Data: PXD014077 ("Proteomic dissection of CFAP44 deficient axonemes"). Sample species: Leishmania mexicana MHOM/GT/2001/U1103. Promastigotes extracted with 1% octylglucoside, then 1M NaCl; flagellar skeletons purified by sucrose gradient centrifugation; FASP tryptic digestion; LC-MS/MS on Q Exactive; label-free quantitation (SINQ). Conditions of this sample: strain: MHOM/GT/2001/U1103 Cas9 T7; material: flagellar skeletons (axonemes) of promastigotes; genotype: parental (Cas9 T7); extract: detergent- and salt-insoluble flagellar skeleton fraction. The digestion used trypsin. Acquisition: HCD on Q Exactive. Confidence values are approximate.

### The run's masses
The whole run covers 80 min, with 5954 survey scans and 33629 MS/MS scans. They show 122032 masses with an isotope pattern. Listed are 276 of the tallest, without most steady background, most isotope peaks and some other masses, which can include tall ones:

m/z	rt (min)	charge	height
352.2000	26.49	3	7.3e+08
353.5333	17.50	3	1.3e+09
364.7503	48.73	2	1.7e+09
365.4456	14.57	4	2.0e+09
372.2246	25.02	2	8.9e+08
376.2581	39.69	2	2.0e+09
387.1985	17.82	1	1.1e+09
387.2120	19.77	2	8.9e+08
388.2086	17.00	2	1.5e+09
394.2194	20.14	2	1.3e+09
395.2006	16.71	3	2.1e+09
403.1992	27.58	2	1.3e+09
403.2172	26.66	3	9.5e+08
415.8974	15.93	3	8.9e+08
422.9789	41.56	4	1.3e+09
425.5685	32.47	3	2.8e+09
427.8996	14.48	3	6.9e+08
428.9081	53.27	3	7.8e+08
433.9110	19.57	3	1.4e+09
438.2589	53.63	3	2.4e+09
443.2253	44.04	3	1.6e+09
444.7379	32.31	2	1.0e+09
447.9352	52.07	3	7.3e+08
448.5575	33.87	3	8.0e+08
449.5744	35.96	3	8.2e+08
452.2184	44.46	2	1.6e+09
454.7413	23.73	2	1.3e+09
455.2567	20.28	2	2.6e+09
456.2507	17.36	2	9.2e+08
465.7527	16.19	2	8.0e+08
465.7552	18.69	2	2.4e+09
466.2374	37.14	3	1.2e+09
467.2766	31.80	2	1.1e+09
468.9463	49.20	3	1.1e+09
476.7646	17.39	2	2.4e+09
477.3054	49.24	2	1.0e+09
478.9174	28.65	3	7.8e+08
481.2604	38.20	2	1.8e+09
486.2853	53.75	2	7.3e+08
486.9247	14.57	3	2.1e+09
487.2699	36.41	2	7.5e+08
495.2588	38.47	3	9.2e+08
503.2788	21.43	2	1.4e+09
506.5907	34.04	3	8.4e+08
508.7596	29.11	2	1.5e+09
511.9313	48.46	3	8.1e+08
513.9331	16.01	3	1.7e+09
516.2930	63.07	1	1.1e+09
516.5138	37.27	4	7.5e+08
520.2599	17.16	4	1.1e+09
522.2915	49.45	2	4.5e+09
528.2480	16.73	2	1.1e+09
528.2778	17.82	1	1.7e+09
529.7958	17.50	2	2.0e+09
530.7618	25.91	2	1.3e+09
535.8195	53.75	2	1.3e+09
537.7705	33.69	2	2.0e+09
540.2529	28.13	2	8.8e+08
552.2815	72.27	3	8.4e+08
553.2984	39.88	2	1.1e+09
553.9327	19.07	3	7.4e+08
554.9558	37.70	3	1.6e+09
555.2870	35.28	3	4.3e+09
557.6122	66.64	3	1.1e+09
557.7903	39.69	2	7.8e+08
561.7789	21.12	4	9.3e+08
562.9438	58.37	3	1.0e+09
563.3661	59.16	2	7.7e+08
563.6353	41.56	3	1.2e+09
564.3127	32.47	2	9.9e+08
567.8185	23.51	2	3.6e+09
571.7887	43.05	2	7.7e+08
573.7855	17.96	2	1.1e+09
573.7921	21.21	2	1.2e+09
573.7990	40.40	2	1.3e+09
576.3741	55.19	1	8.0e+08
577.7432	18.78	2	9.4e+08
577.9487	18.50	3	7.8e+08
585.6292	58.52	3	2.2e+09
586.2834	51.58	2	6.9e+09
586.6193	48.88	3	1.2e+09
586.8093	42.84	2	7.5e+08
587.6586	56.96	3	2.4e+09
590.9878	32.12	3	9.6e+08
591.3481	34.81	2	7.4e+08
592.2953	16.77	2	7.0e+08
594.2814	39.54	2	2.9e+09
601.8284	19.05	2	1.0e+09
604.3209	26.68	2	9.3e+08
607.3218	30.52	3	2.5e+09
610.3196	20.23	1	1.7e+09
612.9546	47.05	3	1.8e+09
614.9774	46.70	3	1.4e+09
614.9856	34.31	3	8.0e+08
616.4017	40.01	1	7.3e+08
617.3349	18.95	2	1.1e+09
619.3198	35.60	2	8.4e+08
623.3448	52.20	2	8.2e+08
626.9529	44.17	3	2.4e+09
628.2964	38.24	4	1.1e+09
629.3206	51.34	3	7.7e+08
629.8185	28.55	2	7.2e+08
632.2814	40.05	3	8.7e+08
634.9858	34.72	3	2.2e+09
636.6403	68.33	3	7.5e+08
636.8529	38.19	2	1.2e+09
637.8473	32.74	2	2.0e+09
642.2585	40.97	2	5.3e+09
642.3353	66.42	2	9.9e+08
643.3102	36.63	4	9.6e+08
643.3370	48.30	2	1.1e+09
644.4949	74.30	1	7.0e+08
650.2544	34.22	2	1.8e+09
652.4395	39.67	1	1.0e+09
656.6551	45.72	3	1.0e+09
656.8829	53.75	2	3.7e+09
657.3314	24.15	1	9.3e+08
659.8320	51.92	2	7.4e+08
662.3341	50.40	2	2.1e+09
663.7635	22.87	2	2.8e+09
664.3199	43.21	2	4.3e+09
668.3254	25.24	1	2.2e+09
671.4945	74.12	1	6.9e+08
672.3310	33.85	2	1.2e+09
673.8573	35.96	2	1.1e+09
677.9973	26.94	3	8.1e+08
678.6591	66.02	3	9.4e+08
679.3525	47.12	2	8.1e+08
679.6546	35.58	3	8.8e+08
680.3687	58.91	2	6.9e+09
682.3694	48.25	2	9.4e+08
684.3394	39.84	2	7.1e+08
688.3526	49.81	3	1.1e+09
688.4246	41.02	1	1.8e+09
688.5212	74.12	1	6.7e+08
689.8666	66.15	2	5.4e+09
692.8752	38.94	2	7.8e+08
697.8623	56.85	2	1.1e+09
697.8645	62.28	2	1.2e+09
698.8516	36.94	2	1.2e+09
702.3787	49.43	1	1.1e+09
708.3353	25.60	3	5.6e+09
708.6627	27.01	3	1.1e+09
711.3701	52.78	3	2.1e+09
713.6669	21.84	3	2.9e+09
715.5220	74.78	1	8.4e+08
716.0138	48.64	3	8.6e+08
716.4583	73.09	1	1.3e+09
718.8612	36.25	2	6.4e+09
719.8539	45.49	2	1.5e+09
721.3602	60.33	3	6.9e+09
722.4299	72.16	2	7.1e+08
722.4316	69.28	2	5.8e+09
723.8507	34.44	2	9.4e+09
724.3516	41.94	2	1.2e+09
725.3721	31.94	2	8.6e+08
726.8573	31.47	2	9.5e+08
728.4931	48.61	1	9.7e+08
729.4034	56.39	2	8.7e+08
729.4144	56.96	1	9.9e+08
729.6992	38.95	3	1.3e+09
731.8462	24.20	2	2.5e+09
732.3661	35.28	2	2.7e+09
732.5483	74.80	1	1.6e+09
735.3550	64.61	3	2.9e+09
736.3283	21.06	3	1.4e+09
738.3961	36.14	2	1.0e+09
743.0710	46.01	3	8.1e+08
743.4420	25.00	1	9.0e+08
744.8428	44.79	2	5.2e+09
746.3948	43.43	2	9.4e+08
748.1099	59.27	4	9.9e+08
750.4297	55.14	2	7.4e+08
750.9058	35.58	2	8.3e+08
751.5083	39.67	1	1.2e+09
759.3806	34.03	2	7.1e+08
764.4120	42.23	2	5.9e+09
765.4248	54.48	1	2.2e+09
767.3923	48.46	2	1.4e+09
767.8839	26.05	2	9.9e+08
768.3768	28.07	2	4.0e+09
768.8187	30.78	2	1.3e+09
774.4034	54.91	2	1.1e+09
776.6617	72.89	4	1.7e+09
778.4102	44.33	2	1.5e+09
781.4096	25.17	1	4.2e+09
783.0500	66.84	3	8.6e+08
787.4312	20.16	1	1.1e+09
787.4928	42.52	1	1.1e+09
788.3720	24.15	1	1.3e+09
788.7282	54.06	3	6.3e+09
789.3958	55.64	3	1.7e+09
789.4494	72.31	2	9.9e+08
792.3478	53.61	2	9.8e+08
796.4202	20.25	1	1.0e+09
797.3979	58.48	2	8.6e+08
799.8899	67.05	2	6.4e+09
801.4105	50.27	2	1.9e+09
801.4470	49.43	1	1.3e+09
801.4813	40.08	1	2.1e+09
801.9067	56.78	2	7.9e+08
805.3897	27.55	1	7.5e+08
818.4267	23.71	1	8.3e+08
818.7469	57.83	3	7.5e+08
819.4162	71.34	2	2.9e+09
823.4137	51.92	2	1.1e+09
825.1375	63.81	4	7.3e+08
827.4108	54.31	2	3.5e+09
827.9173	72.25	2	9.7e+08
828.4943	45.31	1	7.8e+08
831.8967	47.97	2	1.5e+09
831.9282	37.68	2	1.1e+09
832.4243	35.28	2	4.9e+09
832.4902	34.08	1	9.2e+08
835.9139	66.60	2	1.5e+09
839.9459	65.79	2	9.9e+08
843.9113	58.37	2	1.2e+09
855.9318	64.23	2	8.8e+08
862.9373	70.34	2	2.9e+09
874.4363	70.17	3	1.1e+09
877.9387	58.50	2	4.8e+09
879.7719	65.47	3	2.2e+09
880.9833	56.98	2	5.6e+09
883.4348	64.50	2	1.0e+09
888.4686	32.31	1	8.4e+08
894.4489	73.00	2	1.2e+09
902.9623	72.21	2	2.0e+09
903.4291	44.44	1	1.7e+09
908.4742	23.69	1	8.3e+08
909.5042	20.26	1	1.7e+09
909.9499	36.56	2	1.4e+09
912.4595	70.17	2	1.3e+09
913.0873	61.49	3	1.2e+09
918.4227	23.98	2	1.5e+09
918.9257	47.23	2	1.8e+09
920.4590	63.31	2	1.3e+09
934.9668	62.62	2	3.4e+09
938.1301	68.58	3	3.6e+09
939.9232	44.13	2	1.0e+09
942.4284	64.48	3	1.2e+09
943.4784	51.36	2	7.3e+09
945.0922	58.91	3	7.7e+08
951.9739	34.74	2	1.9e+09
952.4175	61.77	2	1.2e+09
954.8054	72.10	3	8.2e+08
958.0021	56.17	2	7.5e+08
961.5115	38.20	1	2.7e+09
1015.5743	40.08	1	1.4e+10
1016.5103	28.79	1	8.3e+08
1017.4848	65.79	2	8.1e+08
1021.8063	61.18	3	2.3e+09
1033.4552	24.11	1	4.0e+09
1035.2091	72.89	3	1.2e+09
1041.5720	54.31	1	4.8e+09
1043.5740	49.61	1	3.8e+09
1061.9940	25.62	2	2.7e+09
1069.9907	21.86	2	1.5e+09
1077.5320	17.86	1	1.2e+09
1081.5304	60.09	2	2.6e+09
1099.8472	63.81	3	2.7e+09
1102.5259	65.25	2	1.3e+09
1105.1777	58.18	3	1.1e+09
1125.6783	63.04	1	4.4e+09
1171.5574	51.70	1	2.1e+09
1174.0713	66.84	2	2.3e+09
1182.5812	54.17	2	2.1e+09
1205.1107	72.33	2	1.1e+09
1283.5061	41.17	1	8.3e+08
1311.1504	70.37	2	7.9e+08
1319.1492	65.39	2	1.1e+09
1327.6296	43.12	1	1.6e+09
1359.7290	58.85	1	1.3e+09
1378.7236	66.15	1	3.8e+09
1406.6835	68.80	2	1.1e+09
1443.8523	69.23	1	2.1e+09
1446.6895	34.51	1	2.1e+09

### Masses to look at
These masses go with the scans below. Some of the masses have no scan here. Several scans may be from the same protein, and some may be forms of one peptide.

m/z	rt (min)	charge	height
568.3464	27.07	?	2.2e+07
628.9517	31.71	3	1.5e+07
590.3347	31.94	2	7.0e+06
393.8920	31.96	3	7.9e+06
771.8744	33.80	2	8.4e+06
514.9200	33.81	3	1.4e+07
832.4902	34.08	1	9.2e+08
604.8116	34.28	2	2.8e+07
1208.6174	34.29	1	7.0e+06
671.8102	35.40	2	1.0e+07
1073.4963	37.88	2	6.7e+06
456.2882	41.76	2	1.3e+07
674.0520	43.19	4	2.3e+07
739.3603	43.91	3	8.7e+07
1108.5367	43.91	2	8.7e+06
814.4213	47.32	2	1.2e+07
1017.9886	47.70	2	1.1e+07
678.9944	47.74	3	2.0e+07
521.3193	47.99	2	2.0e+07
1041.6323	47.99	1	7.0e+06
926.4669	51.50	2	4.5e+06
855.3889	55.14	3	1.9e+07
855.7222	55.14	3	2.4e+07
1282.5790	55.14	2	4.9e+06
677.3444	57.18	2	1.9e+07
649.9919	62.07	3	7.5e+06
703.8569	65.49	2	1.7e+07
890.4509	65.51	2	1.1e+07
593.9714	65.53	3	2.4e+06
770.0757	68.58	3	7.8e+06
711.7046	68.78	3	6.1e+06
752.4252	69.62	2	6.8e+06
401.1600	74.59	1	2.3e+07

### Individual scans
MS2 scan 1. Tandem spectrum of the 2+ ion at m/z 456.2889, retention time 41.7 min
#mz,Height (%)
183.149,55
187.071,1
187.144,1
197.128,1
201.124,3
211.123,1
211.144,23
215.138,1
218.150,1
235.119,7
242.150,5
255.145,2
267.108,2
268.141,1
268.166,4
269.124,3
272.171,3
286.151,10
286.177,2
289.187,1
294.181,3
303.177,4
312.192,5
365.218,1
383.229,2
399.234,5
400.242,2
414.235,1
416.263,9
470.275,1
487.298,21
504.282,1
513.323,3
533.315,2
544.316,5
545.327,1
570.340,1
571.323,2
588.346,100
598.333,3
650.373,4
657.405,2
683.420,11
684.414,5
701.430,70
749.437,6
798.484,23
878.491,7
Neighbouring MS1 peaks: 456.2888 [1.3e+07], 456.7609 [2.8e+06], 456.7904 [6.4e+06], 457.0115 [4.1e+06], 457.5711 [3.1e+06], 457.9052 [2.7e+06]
What each peak is: y2 +QR 303.177; y3 +L 416.263; y4 +A 487.298; y5 +T 588.346; y6 +L 701.430; y7 +P 798.484; b2 +LP 211.144; y2-NH3 286.151; y3-NH3 399.234; y4-NH3 470.275; y5-H2O 570.340; y5-NH3 571.323; y6-H2O 683.420; a2 183.149; internal LT-CO 187.144; internal LT-H2O 197.128; internal LT 215.138; internal LQ 242.150; internal LTA-H2O 268.166; internal LTA 286.177; internal PLT-H2O 294.181; internal PLT 312.192; internal PLTA 383.229; internal TALQ 414.235
Assignment: LPLTALQR
Certainty: 0.99
Source protein: Dynein heavy chain (LMXM_14_1060, E9APV2)

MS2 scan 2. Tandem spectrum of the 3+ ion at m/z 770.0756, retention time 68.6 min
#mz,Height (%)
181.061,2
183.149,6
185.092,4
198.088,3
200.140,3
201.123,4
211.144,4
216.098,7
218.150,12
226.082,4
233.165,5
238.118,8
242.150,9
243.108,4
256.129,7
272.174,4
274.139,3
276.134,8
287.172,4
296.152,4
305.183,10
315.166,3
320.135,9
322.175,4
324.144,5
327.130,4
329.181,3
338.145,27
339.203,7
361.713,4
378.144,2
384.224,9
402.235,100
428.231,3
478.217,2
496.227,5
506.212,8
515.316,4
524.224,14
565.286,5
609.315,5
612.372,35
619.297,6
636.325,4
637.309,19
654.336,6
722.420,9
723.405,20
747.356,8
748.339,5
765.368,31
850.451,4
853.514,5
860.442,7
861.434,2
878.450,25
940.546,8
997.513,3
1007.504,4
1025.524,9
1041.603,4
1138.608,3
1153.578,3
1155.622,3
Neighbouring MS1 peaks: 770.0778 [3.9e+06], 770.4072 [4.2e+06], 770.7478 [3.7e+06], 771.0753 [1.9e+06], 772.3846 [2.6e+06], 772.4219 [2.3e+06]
What each peak is: y2 +AK 218.150; y3 +S 305.183; y4 +P 402.235; y5 +I 515.316; y6 +P 612.372; y8 +IQ 853.514; y9 +S 940.546; y10 +T 1041.603; b3 +EAH 338.145; b4 +W 524.224; b5 +L 637.309; b6 +Q 765.368; b7 +L 878.450; b8 +F 1025.524; b9 +Q 1153.578; y2-H2O 200.140; y2-NH3 201.123; y3-H2O 287.172; y4-H2O 384.224; y7-H2O 722.420; y7-NH3 723.405; y7-H2O++ 361.713; y11-NH3 1138.608; b3-H2O 320.135; b4-H2O 506.212; b5-H2O 619.297; b6-H2O 747.356; b6-NH3 748.339; b7-H2O 860.442; b7-NH3 861.434; b8-H2O 1007.504; a4 496.227; a5 609.315; a7 850.451; internal PI-CO 183.149; internal PS 185.092; internal NT-H2O 198.088; internal PI 211.144; internal NT 216.098; internal PSA-H2O 238.118; internal LQ 242.150; internal QN 243.108; internal PSA 256.129; internal FQ 276.134; internal HW-CO 296.152; internal HW 324.144; internal SIQ 329.181; internal IQP 339.203; internal WLQ 428.231; internal HWLQ 565.286
Assignment: EAHWLQLFQNTSIQPIPSAK
Certainty: 0.99
Source protein: Dynein heavy chain (LMXM_14_1060, E9APV2)

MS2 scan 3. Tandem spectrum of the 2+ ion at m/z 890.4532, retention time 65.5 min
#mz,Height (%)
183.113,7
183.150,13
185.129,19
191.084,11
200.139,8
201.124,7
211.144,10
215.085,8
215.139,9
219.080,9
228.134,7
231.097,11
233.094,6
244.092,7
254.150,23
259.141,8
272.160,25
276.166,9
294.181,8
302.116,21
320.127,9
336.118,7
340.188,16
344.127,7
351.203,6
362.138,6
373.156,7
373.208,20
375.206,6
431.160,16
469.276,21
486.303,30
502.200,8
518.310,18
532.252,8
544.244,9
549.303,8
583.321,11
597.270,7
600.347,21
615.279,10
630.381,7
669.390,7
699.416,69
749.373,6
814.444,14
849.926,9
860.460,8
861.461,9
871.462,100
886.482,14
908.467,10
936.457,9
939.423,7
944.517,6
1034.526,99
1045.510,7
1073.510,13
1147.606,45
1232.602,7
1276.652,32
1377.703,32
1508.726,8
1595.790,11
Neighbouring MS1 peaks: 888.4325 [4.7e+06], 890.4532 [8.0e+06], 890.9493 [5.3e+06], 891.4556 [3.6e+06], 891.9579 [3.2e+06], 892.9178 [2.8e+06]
What each peak is: y2 +TR 276.166; y4 +PL 486.303; y5 +N 600.347; y6 +V 699.416; y7 +D 814.444; y8 +G 871.462; y9 +Y 1034.526; y10 +L 1147.606; y11 +E 1276.652; y12 +T 1377.703; y13 +M 1508.726; y14 +S 1595.790; b2 +AI 185.129; b3 +S 272.160; y2-NH3 259.141; y4-NH3 469.276; y5-NH3 583.321; b3-H2O 254.150; b6-H2O 615.279; internal IS-H2O 183.113; internal PL-CO 183.150; internal SM-CO 191.084; internal IS 201.124; internal PL 211.144; internal MT-H2O 215.085; internal LT 215.139; internal SM 219.080; internal TE 231.097; internal MT 233.094; internal SMT-H2O 302.116; internal SMT 320.127; internal YGD 336.118; internal MTE-H2O 344.127; internal MTE 362.138
Assignment: AISMTELYGDVNPLTR
Certainty: 0.99
Source protein: Dynein heavy chain (LMXM_14_1060, E9APV2)

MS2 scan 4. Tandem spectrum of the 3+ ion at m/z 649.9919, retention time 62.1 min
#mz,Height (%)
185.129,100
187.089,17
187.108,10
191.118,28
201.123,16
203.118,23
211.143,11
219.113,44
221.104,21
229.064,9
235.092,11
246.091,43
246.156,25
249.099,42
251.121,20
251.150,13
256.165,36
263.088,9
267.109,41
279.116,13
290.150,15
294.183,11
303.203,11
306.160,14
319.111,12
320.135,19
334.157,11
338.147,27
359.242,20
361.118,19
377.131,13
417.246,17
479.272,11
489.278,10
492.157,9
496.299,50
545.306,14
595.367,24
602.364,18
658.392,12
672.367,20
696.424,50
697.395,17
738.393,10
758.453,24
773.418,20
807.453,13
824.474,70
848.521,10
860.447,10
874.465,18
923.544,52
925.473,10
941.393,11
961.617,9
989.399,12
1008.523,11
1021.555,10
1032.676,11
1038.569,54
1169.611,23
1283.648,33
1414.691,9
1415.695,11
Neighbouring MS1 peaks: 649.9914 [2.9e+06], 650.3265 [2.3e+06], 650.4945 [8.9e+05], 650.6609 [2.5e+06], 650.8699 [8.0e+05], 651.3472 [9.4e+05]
What each peak is: y2 +AR 246.156; y3 +I 359.242; y4 +H 496.299; y5 +V 595.367; y7 +QT 824.474; y8 +V 923.544; y9 +D 1038.569; y10 +M 1169.611; y11 +N 1283.648; y12 +M 1414.691; b2 +LA 185.129; b3 +A 256.165; y4-NH3 479.272; y7-NH3 807.453; internal AF-CO 191.118; internal TV 201.123; internal AF 219.113; internal MM-CO 235.092; internal MN 246.091; internal FM-CO 251.121; internal HI 251.150; internal MM 263.088; internal FM 279.116; internal AAF 290.150; internal NMD 361.118; internal MMN 377.131; internal MNMD 492.157; y12 13C 1415.695
Assignment: LAAFMMNMDVQTVHIAR
Certainty: 0.99
Source protein: Dynein heavy chain (LMXM_14_1060, E9APV2)

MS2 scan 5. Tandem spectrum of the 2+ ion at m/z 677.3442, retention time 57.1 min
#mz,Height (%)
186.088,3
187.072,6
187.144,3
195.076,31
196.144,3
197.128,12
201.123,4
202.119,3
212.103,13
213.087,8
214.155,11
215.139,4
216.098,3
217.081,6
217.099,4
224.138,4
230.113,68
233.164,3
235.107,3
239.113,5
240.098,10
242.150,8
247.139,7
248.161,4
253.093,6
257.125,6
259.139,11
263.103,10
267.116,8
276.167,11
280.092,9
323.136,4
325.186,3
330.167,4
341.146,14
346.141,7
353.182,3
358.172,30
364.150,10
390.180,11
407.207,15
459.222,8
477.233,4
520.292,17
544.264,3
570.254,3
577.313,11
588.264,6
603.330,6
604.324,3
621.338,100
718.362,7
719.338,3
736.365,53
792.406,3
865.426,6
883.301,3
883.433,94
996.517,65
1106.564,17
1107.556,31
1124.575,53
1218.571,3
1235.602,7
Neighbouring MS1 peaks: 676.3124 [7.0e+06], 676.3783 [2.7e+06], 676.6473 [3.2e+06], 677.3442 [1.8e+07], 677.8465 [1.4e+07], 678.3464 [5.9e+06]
What each peak is: y2 +TR 276.167; y3 +M 407.207; y4 +L 520.292; y5 +T 621.338; y6 +D 736.365; y7 +F 883.433; y8 +L 996.517; y9 +Q 1124.575; b2 +TQ 230.113; b3 +Q 358.172; y2-NH3 259.139; y3-NH3 390.180; y5-H2O 603.330; y6-H2O 718.362; y6-NH3 719.338; y7-H2O 865.426; y9-H2O 1106.564; y9-NH3 1107.556; y10-NH3 1235.602; b2-H2O 212.103; b2-NH3 213.087; b3-NH3 341.146; a2 202.119; internal TL-CO 187.144; internal TL-H2O 197.128; internal QL-CO 214.155; internal TL 215.139; internal DT 217.081; internal FD-CO 235.107; internal QL 242.150; internal QQ 257.125; internal FD 263.103; internal DTL 330.167; internal FDT-H2O 346.141; internal FDT 364.150; internal LFDT 477.233
Assignment: TQQLFDTLMTR
Certainty: 0.99
Source protein: Dynein heavy chain (LMXM_14_1060, E9APV2)

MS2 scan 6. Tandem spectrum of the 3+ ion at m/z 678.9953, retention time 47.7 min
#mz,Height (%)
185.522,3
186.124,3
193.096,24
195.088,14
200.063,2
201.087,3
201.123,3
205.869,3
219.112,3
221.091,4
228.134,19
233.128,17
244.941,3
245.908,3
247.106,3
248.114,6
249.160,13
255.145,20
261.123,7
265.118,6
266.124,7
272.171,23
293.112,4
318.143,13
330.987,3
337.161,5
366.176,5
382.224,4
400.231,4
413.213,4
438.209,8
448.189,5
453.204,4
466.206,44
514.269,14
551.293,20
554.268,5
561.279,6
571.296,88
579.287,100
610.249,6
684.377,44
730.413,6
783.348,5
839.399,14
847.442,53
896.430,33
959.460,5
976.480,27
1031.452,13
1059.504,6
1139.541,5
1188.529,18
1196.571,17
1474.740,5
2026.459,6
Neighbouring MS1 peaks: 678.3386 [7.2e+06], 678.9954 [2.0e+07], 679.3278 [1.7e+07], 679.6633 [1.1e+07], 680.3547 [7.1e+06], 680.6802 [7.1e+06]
What each peak is: y2 +PR 272.171; y3 +Q 400.231; y4 +N 514.269; y5 +G 571.296; y6 +L 684.377; y7 +Y 847.442; y8 +E 976.480; y9 +Y 1139.541; y10 +G 1196.571; b2 +HG 195.088; b3 +A 266.124; b4 +A 337.161; b5 +E 466.206; b6 +L 579.287; b8 +PY 839.399; b9 +G 896.430; b10 +Y 1059.504; b11 +E 1188.529; y2-NH3 255.145; y5-NH3 554.268; y8-NH3 959.460; b3-H2O 248.114; b5-H2O 448.189; b6-H2O 561.279; a5 438.209; a6 551.293; internal YG-CO 193.096; internal AE 201.087; internal YG 221.091; internal PY-CO 233.128; internal PY 261.123; internal YE-CO 265.118; internal YE 293.112; internal PYG 318.143; internal LGNQ 413.213; internal PYGYE 610.249
Assignment: HGAAELPYGYEYLGNQPR
Certainty: 0.99
Source protein: Dynein heavy chain (LMXM_14_1060, E9APV2)

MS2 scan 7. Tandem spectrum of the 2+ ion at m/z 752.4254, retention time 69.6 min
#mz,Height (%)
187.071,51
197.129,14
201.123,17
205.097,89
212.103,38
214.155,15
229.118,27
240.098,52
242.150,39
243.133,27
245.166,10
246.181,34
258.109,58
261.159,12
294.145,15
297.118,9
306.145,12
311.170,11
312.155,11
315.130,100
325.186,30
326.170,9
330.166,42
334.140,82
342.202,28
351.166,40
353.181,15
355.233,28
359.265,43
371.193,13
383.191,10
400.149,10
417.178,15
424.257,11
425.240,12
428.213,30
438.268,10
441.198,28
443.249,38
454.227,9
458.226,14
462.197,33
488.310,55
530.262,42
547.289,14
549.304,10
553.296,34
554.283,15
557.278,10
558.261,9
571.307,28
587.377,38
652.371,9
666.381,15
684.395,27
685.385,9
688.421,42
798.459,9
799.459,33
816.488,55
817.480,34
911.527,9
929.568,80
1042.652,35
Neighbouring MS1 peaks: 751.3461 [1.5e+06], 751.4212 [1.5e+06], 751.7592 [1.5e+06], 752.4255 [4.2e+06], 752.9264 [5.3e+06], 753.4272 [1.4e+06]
What each peak is: y2 +VK 246.181; y3 +L 359.265; y4 +E 488.310; y5 +V 587.377; y6 +T 688.421; y7 +Q 816.488; y8 +L 929.568; y9 +L 1042.652; b2 +FG 205.097; b3 +E 334.140; b4 +Q 462.197; y7-NH3 799.459; b5-H2O 557.278; b5-NH3 558.261; a3 306.145; internal GEQ-H2O 297.118; internal TVE-H2O 312.155; internal GEQ 315.130; internal TVE 330.166; internal VEL 342.202; internal EQL-H2O 353.181; internal QLL 355.233; internal EQL 371.193; internal GEQL 428.213; internal TVEL 443.249; internal QTVE 458.226
Assignment: FGEQLLQTVELVK
Certainty: 0.99
Source protein: Dynein heavy chain (LMXM_14_1060, E9APV2)

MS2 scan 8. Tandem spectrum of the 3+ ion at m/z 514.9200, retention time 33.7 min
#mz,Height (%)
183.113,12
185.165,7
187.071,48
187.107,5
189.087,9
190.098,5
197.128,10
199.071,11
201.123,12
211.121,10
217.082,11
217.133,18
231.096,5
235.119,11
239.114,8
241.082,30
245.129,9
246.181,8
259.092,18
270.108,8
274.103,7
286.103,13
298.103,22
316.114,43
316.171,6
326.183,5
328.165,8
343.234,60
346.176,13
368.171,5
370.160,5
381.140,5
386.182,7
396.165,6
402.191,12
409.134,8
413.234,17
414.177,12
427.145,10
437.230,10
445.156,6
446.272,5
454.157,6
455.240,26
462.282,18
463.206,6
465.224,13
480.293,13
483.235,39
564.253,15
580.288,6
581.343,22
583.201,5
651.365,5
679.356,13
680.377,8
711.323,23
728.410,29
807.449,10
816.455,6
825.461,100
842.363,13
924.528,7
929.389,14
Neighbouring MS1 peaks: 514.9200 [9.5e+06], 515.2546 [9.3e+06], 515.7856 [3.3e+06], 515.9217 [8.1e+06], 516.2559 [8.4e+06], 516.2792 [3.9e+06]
What each peak is: y2 +VK 246.181; y3 +P 343.234; y4 +H 480.293; y5 +T 581.343; y6 +F 728.410; y7 +P 825.461; y7++ 413.234; y8 +V 924.528; y4-H2O 462.282; y7-H2O 807.449; b3-H2O 286.103; internal SEG 274.103; internal EGE-H2O 298.103; internal EGE 316.114; internal PFT-H2O 328.165; internal PFT 346.176; internal FTH-H2O 368.171; internal FTH 386.182; internal EGEE 445.156; internal PFTH 483.235; internal PFTHP 580.288; internal PFTHPV 679.356
Assignment: SSEGEEVPFTHPVK
Certainty: 0.99
Source protein: Dynein heavy chain (LMXM_14_1060, E9APV2)

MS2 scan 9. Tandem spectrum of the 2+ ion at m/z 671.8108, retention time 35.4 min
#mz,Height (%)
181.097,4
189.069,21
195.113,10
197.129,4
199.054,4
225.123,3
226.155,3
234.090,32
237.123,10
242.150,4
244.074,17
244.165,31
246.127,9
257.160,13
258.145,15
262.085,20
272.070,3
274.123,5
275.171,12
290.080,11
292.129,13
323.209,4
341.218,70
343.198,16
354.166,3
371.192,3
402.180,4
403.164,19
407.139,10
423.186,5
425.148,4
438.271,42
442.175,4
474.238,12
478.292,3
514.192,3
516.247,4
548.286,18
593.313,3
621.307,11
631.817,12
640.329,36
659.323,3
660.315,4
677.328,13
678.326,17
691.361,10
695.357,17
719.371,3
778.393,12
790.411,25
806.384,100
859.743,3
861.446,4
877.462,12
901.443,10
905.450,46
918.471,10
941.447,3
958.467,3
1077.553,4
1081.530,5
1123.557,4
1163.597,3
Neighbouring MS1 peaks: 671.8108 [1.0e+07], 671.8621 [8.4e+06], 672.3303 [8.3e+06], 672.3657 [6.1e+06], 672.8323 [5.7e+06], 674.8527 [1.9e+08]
What each peak is: y2 +QK 275.171; y4 +C(+57.02)I 548.286; y5 +E 677.328; y6 +L 790.411; y7 +Q 918.471; y8 +Y 1081.530; b2 +C(+57.02)T 262.085; b3 +Y 425.148; y2-H2O 257.160; y2-NH3 258.145; y5-H2O 659.323; y7-NH3 901.443; b2-H2O 244.074; b3-H2O 407.139; a2 234.090; internal QLE 371.192; internal C(+57.02)IQ 402.180; internal LEC(+57.02) 403.164; internal LEC(+57.02)I 516.247
Assignment: C(+57.02)TYQLEC(+57.02)IQK
Certainty: 0.99
Source protein: Dynein heavy chain (LMXM_14_1060, E9APV2)

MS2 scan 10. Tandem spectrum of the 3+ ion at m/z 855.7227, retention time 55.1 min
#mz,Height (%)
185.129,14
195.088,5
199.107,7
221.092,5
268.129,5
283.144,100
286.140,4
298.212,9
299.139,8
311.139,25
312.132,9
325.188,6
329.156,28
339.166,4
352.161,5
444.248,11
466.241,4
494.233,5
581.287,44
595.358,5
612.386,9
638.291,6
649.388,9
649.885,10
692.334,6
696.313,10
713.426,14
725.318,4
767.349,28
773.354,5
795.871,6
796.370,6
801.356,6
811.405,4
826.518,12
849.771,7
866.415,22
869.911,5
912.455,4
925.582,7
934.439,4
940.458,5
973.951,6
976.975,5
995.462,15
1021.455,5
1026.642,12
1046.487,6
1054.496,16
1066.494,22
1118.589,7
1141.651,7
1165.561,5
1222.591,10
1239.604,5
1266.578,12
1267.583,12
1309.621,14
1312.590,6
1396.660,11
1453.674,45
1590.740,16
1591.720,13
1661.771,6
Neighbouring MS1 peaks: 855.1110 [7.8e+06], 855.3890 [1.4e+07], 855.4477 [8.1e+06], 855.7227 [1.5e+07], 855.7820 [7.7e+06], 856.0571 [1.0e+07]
What each peak is: y4 581.287; y5 +D 696.313; y6 +A 767.349; y7 +V 866.415; y8 +E 995.462; y9 +A 1066.494; y10 +V 1165.561; y11 +G 1222.591; y12 +S 1309.621; y13 +S 1396.660; y14 +G 1453.674; y15 +H 1590.740; y15++ 795.871; y16 +A 1661.771; y19++ +PTS 973.951; b2 +FY 311.139; a2 283.144; internal HG 195.088; internal PT 199.107; internal YG 221.092; internal SPT-H2O 268.129; internal SPT 286.140; internal PTSAH 494.233; y15++ 13C 796.370
Assignment: FYYGSPTSAHGSSGVAEVADC(+57.02)FVR at M+1
Certainty: 0.99
Source protein: Dynein heavy chain (LMXM_14_1060, E9APV2)

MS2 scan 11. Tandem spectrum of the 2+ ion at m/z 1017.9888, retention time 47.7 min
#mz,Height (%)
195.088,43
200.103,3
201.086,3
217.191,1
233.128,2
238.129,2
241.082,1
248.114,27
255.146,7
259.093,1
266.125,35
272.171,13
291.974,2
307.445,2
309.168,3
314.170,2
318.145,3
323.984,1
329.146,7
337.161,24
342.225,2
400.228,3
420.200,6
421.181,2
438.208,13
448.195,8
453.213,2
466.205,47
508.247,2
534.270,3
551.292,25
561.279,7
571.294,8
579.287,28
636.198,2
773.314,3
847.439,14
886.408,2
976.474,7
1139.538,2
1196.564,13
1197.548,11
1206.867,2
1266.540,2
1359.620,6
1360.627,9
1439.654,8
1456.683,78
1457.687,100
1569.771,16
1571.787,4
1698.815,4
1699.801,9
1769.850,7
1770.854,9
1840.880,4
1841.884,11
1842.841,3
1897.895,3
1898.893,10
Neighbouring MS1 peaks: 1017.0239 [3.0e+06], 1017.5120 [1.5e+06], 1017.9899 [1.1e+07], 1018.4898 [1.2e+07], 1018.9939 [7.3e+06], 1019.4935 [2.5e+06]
Same neutral mass as scan 6, in a different charge state and at about the same time. The peaks in common include that scan's b6, y2, y3, y5, y7, y8, y9 and y10.
What each peak is: y2 +PR 272.171; y3 +Q 400.228; y5 +GN 571.294; y7 +YL 847.439; y8 +E 976.474; y9 +Y 1139.538; y10 +G 1196.564; y11 +Y 1359.620; y12 +P 1456.683; y13 +L 1569.771; y14 +E 1698.815; y15 +A 1769.850; y16 +A 1840.880; y17 +G 1897.895; b2 +HG 195.088; b3 +A 266.125; b4 +A 337.161; b5 +E 466.205; b6 +L 579.287; y2-NH3 255.146; y12-NH3 1439.654; b3-H2O 248.114; b5-H2O 448.195; b6-H2O 561.279; b17-H2O 1842.841; a3 238.129; a4 309.168; a5 438.208; a6 551.292; internal GAA 200.103; internal AE 201.086; internal AEL 314.170; internal PYG 318.145; internal GAAE 329.146; internal PYGYEY 773.314; y11 13C 1360.627; y12 13C 1457.687; y15 13C 1770.854
Assignment: HGAAELPYGYEYLGNQPR
Certainty: 0.99
Source protein: Dynein heavy chain (LMXM_14_1060, E9APV2)

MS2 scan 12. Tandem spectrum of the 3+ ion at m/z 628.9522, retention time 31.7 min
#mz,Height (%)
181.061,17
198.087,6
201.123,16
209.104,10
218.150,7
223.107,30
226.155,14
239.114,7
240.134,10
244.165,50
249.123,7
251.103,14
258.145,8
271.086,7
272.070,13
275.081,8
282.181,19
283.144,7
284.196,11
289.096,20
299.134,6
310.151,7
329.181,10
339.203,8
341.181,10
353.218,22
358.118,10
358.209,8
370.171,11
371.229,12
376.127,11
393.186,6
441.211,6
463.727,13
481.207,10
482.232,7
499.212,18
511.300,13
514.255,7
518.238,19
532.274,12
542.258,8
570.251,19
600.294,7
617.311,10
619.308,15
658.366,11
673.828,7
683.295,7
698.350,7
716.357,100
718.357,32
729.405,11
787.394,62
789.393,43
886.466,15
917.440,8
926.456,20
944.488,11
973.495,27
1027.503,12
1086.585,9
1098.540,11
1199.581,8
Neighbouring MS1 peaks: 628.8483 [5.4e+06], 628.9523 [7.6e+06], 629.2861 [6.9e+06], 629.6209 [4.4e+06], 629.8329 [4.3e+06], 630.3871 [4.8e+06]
What each peak is: y2 +PK 244.165; y3 +N 358.209; y4 +C(+57.02) 518.238; y5 +V 617.311; y6 +T 718.357; y7 +A 789.393; y8 +H 926.456; y8++ 463.727; y9 +T 1027.503; y9++ 514.255; y10 +A 1098.540; y11 +T 1199.581; y11++ 600.294; y12++ +F 673.828; b2 +C(+57.02)Q 289.096; b3 +S 376.127; y2-H2O 226.155; y3-NH3 341.181; b2-H2O 271.086; b2-NH3 272.070; b3-H2O 358.118; internal ATH 310.151
Assignment: C(+57.02)QSYFTATHATVC(+57.02)NPK
Certainty: 0.99
Source protein: Dynein heavy chain (LMXM_14_1060, E9APV2)
Further peaks fit a co-eluting peptide: AVLSVAPSGGAEAK, 2+, precursor 628.84. Ions: y2 218.150; b3 284.196; b4 371.229; y6 532.274; y7 619.308; y8 716.357; y9 787.394; y10 886.466; y11 973.495; y12 1086.585

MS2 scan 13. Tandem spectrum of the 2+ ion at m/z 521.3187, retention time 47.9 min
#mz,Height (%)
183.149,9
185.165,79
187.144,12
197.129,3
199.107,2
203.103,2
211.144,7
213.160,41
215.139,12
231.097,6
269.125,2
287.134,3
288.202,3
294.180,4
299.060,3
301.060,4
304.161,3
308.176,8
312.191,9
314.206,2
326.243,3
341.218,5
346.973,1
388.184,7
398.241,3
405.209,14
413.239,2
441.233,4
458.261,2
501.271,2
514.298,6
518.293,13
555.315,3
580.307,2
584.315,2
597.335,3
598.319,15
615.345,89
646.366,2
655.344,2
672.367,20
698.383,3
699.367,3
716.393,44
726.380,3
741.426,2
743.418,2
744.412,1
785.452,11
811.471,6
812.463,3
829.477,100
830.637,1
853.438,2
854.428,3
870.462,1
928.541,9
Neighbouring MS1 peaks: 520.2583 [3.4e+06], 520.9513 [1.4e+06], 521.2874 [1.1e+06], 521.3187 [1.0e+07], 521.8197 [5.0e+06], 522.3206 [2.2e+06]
What each peak is: y2 +ER 304.161; y3 +T 405.209; y4 +L 518.293; y5 +P 615.345; y5++ 308.176; y6 +T 716.393; y7 +I 829.477; y8 +V 928.541; b2 +LV 213.160; b3 +I 326.243; y2-NH3 287.134; y3-NH3 388.184; y4-NH3 501.271; y5-H2O 597.335; y5-NH3 598.319; y6-H2O 698.383; y6-NH3 699.367; y7-H2O 811.471; a2 185.165; internal PL-CO 183.149; internal IT-CO 187.144; internal IT-H2O 197.129; internal TP 199.107; internal TE-CO 203.103; internal PL 211.144; internal IT 215.139; internal TE 231.097; internal ITP-H2O 294.180; internal ITP 312.191; internal VIT 314.206; internal TPLT 413.239; internal PLTE 441.233
Assignment: LVITPLTER
Certainty: 0.99
Source protein: Dynein heavy chain (LMXM_14_1060, E9APV2)

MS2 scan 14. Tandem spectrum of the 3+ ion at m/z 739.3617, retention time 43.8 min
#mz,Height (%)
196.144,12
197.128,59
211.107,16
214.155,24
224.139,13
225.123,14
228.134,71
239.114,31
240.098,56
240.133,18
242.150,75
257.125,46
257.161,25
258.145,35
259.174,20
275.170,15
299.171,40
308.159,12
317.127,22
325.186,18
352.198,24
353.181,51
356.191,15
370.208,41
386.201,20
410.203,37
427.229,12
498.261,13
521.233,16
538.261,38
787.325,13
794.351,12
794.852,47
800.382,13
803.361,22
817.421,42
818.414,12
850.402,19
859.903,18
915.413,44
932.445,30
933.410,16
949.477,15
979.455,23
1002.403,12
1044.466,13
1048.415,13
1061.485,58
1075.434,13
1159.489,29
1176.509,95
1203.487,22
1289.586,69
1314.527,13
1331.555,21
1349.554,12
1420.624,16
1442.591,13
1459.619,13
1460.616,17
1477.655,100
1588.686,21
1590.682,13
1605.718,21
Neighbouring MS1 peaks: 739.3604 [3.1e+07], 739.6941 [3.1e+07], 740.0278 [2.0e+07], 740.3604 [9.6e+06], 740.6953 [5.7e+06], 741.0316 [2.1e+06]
What each peak is: y2 +QK 275.170; y6 817.421; y7 +D 932.445; y8 +E 1061.485; y9 +D 1176.509; y10 +I 1289.586; y11 +M 1420.624; y12 +G 1477.655; y13 +Q 1605.718; y13++ 803.361; y14++ +L 859.903; b3 +AAV 242.150; b4 +Q 370.208; b5 +Q 498.261; y2-H2O 257.161; y2-NH3 258.145; y3-NH3 386.201; y6-NH3 800.382; y7-NH3 915.413; y8-NH3 1044.466; y9-NH3 1159.489; y12-NH3 1460.616; y13-NH3 1588.686; y13-H2O++ 794.351; y13-NH3++ 794.852; y16-NH3++ 979.455; b3-H2O 224.139; b4-H2O 352.198; b4-NH3 353.181; a3 214.155; internal VQ 228.134; internal QQ 257.125; internal AVQ 299.171; internal QGM 317.127; internal VQQ 356.191; internal AVQQ 427.229
Assignment: AAVQQLQGMIDEDREEQQK
Certainty: 0.99
Source protein: Dynein heavy chain (LMXM_14_1060, E9APV2)

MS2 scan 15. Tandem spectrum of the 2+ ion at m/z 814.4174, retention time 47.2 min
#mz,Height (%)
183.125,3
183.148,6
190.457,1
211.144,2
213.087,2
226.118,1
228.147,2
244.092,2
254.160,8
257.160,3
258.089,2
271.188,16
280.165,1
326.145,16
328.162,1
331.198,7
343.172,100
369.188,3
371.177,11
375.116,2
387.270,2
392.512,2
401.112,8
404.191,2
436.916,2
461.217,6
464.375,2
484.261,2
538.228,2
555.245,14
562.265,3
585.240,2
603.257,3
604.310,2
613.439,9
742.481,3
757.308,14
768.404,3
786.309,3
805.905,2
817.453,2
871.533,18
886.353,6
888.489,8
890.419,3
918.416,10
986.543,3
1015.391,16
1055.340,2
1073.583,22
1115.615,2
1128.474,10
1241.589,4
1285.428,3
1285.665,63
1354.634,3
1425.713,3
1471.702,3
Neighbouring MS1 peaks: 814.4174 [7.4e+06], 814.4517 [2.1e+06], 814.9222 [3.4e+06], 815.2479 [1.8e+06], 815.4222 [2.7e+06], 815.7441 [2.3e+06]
What each peak is: y3 +LVR 387.270; y5 +LL 613.439; y6 +E 742.481; y7 +E 871.533; y8 +D 986.543; y9 +S 1073.583; y11 +PD 1285.665; y13 +AD 1471.702; b2 +RA 228.147; b3 +D 343.172; b5 +PD 555.245; b7 +SD 757.308; b8 +E 886.353; b9 +E 1015.391; b10 +L 1128.474; b12 +LL 1354.634; y2-NH3 257.160; b3-NH3 326.145; b5-NH3 538.228; parent-NH3++ 805.905; internal DP 213.087
Assignment: RADPDSDEELLLVR
Certainty: 0.99
Source protein: Dynein heavy chain (LMXM_14_1060, E9APV2)

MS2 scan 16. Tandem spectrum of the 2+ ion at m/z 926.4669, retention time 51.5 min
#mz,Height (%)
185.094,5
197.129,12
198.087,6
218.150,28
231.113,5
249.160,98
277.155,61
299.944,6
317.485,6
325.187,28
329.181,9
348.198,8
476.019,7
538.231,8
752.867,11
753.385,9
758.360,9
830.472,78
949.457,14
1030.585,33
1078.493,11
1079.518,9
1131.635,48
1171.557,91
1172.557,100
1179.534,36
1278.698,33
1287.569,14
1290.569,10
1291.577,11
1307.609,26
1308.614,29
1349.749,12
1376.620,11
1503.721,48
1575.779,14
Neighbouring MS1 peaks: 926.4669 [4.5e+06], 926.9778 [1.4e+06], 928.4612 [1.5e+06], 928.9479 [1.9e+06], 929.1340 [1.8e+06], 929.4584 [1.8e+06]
What each peak is: y2 +AK 218.150; y7 949.457; y8 +E 1078.493; y9 +T 1179.534; y10 +Q 1307.609; y12 +PV 1503.721; b2 +YL 277.155; b3 +A 348.198; b12++ 752.867; y3-H2O 329.181; y10-NH3 1290.569; b10-NH3 1172.557; a2 249.160; internal PV 197.129; internal PVQ 325.187; y10-NH3 13C 1291.577; y10 13C 1308.614
Assignment: YLAPVQTEMREWEAK at M+1
Certainty: 0.99
Source protein: Dynein heavy chain (LMXM_14_1060, E9APV2)

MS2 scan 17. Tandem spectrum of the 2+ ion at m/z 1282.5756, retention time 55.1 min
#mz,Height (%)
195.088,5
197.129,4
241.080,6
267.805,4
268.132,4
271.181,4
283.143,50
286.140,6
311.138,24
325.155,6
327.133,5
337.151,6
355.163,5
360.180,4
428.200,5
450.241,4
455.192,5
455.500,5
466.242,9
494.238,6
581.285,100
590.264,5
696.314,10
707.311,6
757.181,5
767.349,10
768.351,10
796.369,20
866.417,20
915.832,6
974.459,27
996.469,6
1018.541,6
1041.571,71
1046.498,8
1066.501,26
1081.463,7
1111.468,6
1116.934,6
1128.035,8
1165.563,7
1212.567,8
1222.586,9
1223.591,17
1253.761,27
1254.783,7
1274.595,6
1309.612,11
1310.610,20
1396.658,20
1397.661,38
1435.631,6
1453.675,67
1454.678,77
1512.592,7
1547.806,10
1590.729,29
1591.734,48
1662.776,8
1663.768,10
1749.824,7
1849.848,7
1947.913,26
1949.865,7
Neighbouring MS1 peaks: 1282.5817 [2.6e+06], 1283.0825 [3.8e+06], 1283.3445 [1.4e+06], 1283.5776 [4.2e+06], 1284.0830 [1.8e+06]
What each peak is: y4 581.285; y5 +D 696.314; y6 +A 767.349; y7 +V 866.417; y9 +AE 1066.501; y10 +V 1165.563; y11 +G 1222.586; y12 +S 1309.612; y13 +S 1396.658; y14 +G 1453.675; y15 +H 1590.729; y18 +TSA 1849.848; b2 +FY 311.138; a2 283.143; internal SPT 286.140; internal PTSAH 494.238; y14 13C 1454.678; y15 13C 1591.734
Assignment: FYYGSPTSAHGSSGVAEVADC(+57.02)FVR
Certainty: 0.99
Source protein: Dynein heavy chain (LMXM_14_1060, E9APV2)

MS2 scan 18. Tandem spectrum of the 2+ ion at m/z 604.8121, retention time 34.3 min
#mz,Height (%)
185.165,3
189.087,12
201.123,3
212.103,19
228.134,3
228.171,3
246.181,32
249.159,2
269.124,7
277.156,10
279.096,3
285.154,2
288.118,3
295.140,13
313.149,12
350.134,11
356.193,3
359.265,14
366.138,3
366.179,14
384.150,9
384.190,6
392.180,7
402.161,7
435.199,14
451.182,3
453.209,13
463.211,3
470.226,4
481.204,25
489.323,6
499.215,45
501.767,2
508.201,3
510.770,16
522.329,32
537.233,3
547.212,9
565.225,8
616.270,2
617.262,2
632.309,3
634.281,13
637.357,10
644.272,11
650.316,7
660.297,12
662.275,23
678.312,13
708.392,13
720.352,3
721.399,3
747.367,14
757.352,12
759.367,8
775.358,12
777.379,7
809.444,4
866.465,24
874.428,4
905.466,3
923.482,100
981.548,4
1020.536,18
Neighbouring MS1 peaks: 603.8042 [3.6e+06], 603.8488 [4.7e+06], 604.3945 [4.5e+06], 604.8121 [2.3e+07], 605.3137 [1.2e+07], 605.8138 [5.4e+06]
What each peak is: y2 +VK 246.181; y3 +L 359.265; y4 +Y 522.329; y5 +D 637.357; y6 +A 708.392; y7 +T 809.444; y8 +G 866.465; y9 +G 923.482; y10 +P 1020.536; y10++ 510.770; b2 +ST 189.087; y2-H2O 228.171; y9-H2O 905.466; y10-H2O++ 501.767; internal PGG 212.103; internal TAD 288.118; internal TPGG 313.149; internal ADY 350.134; internal PGGTA 384.190; internal DYL 392.180; internal TADY 451.182; internal PGGTAD 499.215
Assignment: STPGGTADYLVK
Certainty: 0.99
Source protein: Dynein heavy chain (LMXM_14_1060, E9APV2)

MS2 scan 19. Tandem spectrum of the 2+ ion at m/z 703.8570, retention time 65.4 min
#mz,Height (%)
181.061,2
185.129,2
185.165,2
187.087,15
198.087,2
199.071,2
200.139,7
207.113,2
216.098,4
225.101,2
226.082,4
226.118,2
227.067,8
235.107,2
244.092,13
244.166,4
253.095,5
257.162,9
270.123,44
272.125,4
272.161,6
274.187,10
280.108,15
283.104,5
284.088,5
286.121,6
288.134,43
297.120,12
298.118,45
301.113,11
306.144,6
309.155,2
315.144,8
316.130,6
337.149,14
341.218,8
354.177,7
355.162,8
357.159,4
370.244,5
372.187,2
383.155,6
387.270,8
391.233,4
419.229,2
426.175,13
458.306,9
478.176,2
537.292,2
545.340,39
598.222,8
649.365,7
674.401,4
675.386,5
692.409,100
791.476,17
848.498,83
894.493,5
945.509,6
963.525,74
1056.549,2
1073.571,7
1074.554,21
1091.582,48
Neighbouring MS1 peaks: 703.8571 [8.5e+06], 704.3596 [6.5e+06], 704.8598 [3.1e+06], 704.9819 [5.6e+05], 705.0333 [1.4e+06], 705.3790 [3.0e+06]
What each peak is: y2 +VR 274.187; y3 +I 387.270; y4 +A 458.306; y5 +S 545.340; y6 +F 692.409; y7 +V 791.476; y8 +G 848.498; y9 +D 963.525; y10 +Q 1091.582; b2 +EW 316.130; y2-NH3 257.162; y3-NH3 370.244; y6-H2O 674.401; y6-NH3 675.386; y9-H2O 945.509; y10-H2O 1073.571; y10-NH3 1074.554; y10-H2O++ 537.292; b2-H2O 298.118; b3-H2O 426.175; b5-H2O 598.222; a2 288.134; internal AI 185.129; internal FS-CO 207.113; internal QD-CO 216.098; internal FS 235.107; internal QD 244.092; internal DGV 272.125; internal SAI 272.161; internal QDG 301.113; internal FSA 306.144; internal WQ 315.144; internal FSAI 419.229
Assignment: EWQDGVFSAIVR
Certainty: 0.99
Source protein: Dynein heavy chain (LMXM_14_1060, E9APV2)

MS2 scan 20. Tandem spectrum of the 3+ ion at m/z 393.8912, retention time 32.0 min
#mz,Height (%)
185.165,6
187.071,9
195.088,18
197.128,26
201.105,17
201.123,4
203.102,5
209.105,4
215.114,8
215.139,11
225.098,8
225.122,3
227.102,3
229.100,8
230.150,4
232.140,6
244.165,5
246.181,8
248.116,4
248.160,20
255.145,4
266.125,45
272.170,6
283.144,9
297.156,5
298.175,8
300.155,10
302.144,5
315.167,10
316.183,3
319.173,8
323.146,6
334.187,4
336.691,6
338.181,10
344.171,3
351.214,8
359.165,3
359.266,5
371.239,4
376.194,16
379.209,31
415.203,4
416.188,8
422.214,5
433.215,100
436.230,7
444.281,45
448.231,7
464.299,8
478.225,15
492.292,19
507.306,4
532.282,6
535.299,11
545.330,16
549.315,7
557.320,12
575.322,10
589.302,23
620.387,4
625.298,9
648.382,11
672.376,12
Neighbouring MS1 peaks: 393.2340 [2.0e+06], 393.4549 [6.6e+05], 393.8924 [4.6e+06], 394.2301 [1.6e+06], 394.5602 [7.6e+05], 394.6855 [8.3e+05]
What each peak is: y2 +GR 232.140; y3 +S 319.173; y4 +G 376.194; y5 +G 433.215; y6 +V 532.282; y7 +G 589.302; b2 +GH 195.088; b3 +A 266.125; b4 +L 379.209; b5 +L 492.292; b7 +VG 648.382; y2-NH3 215.114; y3-NH3 302.144; y4-NH3 359.165; y5-H2O 415.203; y5-NH3 416.188; b3-H2O 248.116; a4 351.214; a5 464.299; a7 620.387; internal HA 209.105
Assignment: GHALLVGVGGSGR
Certainty: 0.99
Source protein: Dynein heavy chain (LMXM_14_1060, E9APV2)

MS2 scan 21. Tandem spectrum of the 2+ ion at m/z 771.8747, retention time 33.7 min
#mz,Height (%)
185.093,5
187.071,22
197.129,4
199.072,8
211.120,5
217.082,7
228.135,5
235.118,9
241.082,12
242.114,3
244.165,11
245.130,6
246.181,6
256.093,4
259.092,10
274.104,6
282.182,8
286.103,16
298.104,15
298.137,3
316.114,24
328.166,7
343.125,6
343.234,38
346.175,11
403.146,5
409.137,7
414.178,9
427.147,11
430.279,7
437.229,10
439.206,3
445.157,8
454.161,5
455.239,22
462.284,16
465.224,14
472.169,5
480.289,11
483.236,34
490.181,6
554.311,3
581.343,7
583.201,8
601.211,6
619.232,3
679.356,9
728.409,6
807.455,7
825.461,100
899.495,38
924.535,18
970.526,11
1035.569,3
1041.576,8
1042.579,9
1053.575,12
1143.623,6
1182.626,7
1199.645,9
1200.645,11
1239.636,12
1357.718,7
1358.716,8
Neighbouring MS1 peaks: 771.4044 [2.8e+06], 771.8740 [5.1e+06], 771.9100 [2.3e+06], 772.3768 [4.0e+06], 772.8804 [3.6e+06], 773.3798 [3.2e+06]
Same neutral mass as scan 8, in a different charge state and at about the same time. Shared peaks include scan 8's y2, y3, y4, y5, y6, y7 and y8.
What each peak is: y2 +VK 246.181; y3 +P 343.234; y4 +H 480.289; y5 +T 581.343; y6 +F 728.409; y7 +P 825.461; y8 +V 924.535; y9 +E 1053.575; y10 +E 1182.626; y11 +G 1239.636; b5 490.181; b6 +E 619.232; y4-H2O 462.284; y7-H2O 807.455; y9-H2O 1035.569; b3-H2O 286.103; b4-H2O 343.125; b5-H2O 472.169; b6-H2O 601.211; internal SEG-H2O 256.093; internal SEG 274.104; internal EGE-H2O 298.104; internal EGE 316.114; internal PFT-H2O 328.166; internal PFT 346.175; internal SEGE 403.146; internal EGEE 445.157; internal PFTH 483.236; internal PFTHPV 679.356
Assignment: SSEGEEVPFTHPVK
Certainty: 0.98
Source protein: Dynein heavy chain (LMXM_14_1060, E9APV2)

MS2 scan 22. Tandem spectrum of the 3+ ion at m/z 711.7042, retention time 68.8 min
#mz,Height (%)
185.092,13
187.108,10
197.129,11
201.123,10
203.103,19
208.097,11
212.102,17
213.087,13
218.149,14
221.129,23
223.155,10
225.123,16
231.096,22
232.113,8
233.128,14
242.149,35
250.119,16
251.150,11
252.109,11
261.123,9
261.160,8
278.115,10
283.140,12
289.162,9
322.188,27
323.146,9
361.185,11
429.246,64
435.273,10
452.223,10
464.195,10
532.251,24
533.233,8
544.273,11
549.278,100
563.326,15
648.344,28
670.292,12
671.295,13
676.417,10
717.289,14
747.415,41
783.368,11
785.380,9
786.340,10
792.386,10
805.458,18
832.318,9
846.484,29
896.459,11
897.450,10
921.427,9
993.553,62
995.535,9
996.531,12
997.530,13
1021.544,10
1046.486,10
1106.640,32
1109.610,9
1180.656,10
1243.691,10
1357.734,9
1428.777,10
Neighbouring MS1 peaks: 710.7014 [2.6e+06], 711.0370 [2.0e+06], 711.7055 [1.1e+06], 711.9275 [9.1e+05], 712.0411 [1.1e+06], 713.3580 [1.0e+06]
What each peak is: y3 +GGR 289.162; y4 +Y 452.223; y5 +P 549.278; y6 +V 648.344; y7 +V 747.415; y8 +V 846.484; y9 +F 993.553; y10 +L 1106.640; y11 +H 1243.691; y12 +N 1357.734; y13 +A 1428.777; b2 +LQ 242.149; y5-NH3 532.251; b2-NH3 225.123; internal YGG 278.115; internal ANH 323.146; internal NYW 464.195
Assignment: LQNYWANHLFVVVPYGGR
Certainty: 0.99
Source protein: Dynein heavy chain (LMXM_14_1060, E9APV2)

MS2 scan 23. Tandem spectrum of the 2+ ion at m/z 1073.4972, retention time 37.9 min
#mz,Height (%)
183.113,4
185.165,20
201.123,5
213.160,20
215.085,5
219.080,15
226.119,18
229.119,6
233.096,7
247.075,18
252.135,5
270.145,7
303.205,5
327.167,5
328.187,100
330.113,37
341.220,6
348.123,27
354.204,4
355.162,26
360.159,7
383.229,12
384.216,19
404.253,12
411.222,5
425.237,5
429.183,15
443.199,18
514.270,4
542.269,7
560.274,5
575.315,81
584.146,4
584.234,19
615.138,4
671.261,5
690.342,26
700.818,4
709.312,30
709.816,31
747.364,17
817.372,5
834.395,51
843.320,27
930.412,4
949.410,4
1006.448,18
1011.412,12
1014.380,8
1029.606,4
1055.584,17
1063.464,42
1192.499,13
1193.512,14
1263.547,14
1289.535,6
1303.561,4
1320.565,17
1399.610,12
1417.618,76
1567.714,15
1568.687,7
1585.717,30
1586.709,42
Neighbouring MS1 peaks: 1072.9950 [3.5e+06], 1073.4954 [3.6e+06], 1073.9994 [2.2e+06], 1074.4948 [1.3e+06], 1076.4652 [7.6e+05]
What each peak is: y3 +GVK 303.205; y4 +T 404.253; y6 +GN 575.315; y7 +N(+0.98) 690.342; y8 +G 747.364; y9 +S 834.395; y11 +GD 1006.448; y12 +G 1063.464; y13 +E 1192.499; y14 +A 1263.547; y15 +G 1320.565; y16 +P 1417.618; y16++ 709.312; y18 +PA 1585.717; b2 +VL 213.160; b3 +D 328.187; b5 +MT 560.274; y9-NH3 817.372; y16-H2O 1399.610; y18-NH3 1568.687; b5-H2O 542.269; a2 185.165; internal LD-CO 201.123; internal MT-H2O 215.085; internal DM-CO 219.080; internal APG 226.119; internal LD 229.119; internal MT 233.096; internal DM 247.075; internal TPA-H2O 252.135; internal TPA 270.145; internal DMT-H2O 330.113; internal DMT 348.123; internal PGAE 355.162; internal LDM 360.159; y16++ 13C 709.816; y13 13C 1193.512; y18 13C 1586.709
Assignment: VLDMTPAPGAEGGDSGN(+0.98)GNTGVK at M+1
Certainty: 0.70
Source protein: Dynein heavy chain (LMXM_14_1060, E9APV2), if the peptide is right

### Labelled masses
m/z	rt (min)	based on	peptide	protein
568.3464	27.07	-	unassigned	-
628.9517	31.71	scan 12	C(+57.02)QSYFTATHATVC(+57.02)NPK	Dynein heavy chain (E9APV2)
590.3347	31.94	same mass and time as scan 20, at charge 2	GHALLVGVGGSGR	Dynein heavy chain (E9APV2)
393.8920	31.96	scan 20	GHALLVGVGGSGR	Dynein heavy chain (E9APV2)
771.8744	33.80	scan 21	SSEGEEVPFTHPVK	Dynein heavy chain (E9APV2)
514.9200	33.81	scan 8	SSEGEEVPFTHPVK	Dynein heavy chain (E9APV2)
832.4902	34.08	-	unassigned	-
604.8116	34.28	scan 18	STPGGTADYLVK	Dynein heavy chain (E9APV2)
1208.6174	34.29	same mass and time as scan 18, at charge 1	STPGGTADYLVK	Dynein heavy chain (E9APV2)
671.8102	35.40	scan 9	C(+57.02)TYQLEC(+57.02)IQK	Dynein heavy chain (E9APV2)
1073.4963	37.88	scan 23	VLDMTPAPGAEGGDSGN(+0.98)GNTGVK at M+1 (uncertain)	Dynein heavy chain (E9APV2), if the peptide is right
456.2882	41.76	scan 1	LPLTALQR	Dynein heavy chain (E9APV2)
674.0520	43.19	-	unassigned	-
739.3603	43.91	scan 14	AAVQQLQGMIDEDREEQQK	Dynein heavy chain (E9APV2)
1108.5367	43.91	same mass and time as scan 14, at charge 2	AAVQQLQGMIDEDREEQQK	Dynein heavy chain (E9APV2)
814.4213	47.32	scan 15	RADPDSDEELLLVR	Dynein heavy chain (E9APV2)
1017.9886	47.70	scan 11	HGAAELPYGYEYLGNQPR	Dynein heavy chain (E9APV2)
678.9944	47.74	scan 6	HGAAELPYGYEYLGNQPR	Dynein heavy chain (E9APV2)
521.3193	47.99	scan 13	LVITPLTER	Dynein heavy chain (E9APV2)
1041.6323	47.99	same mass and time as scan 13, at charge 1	LVITPLTER	Dynein heavy chain (E9APV2)
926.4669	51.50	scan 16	YLAPVQTEMREWEAK at M+1	Dynein heavy chain (E9APV2)
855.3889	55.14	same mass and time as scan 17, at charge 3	FYYGSPTSAHGSSGVAEVADC(+57.02)FVR	Dynein heavy chain (E9APV2)
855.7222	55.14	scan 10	FYYGSPTSAHGSSGVAEVADC(+57.02)FVR at M+1	Dynein heavy chain (E9APV2)
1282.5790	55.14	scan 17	FYYGSPTSAHGSSGVAEVADC(+57.02)FVR	Dynein heavy chain (E9APV2)
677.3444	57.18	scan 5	TQQLFDTLMTR	Dynein heavy chain (E9APV2)
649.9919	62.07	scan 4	LAAFMMNMDVQTVHIAR	Dynein heavy chain (E9APV2)
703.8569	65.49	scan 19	EWQDGVFSAIVR	Dynein heavy chain (E9APV2)
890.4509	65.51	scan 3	AISMTELYGDVNPLTR	Dynein heavy chain (E9APV2)
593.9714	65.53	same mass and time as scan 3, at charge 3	AISMTELYGDVNPLTR	Dynein heavy chain (E9APV2)
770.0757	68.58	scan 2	EAHWLQLFQNTSIQPIPSAK	Dynein heavy chain (E9APV2)
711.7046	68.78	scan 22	LQNYWANHLFVVVPYGGR	Dynein heavy chain (E9APV2)
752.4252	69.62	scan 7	FGEQLLQTVELVK	Dynein heavy chain (E9APV2)
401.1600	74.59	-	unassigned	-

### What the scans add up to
- Scans 1, 2, 3, 4, 5, 6, 7, 8, 9, 10, 11, 12, 13, 14, 15, 16, 17, 18, 19, 20, 21 and 22: 19 peptides of Dynein heavy chain (LMXM_14_1060, E9APV2). These scans cover residues 745-756, 778-797, 837-854, 885-899, 978-987, 1051-1064, 1146-1166, 1212-1262, 1470-1483, 1560-1570, 1644-1687, 1842-1860, 2386-2398 and 2404-2420 of its 4268 residues. Scan 23 may belong here too.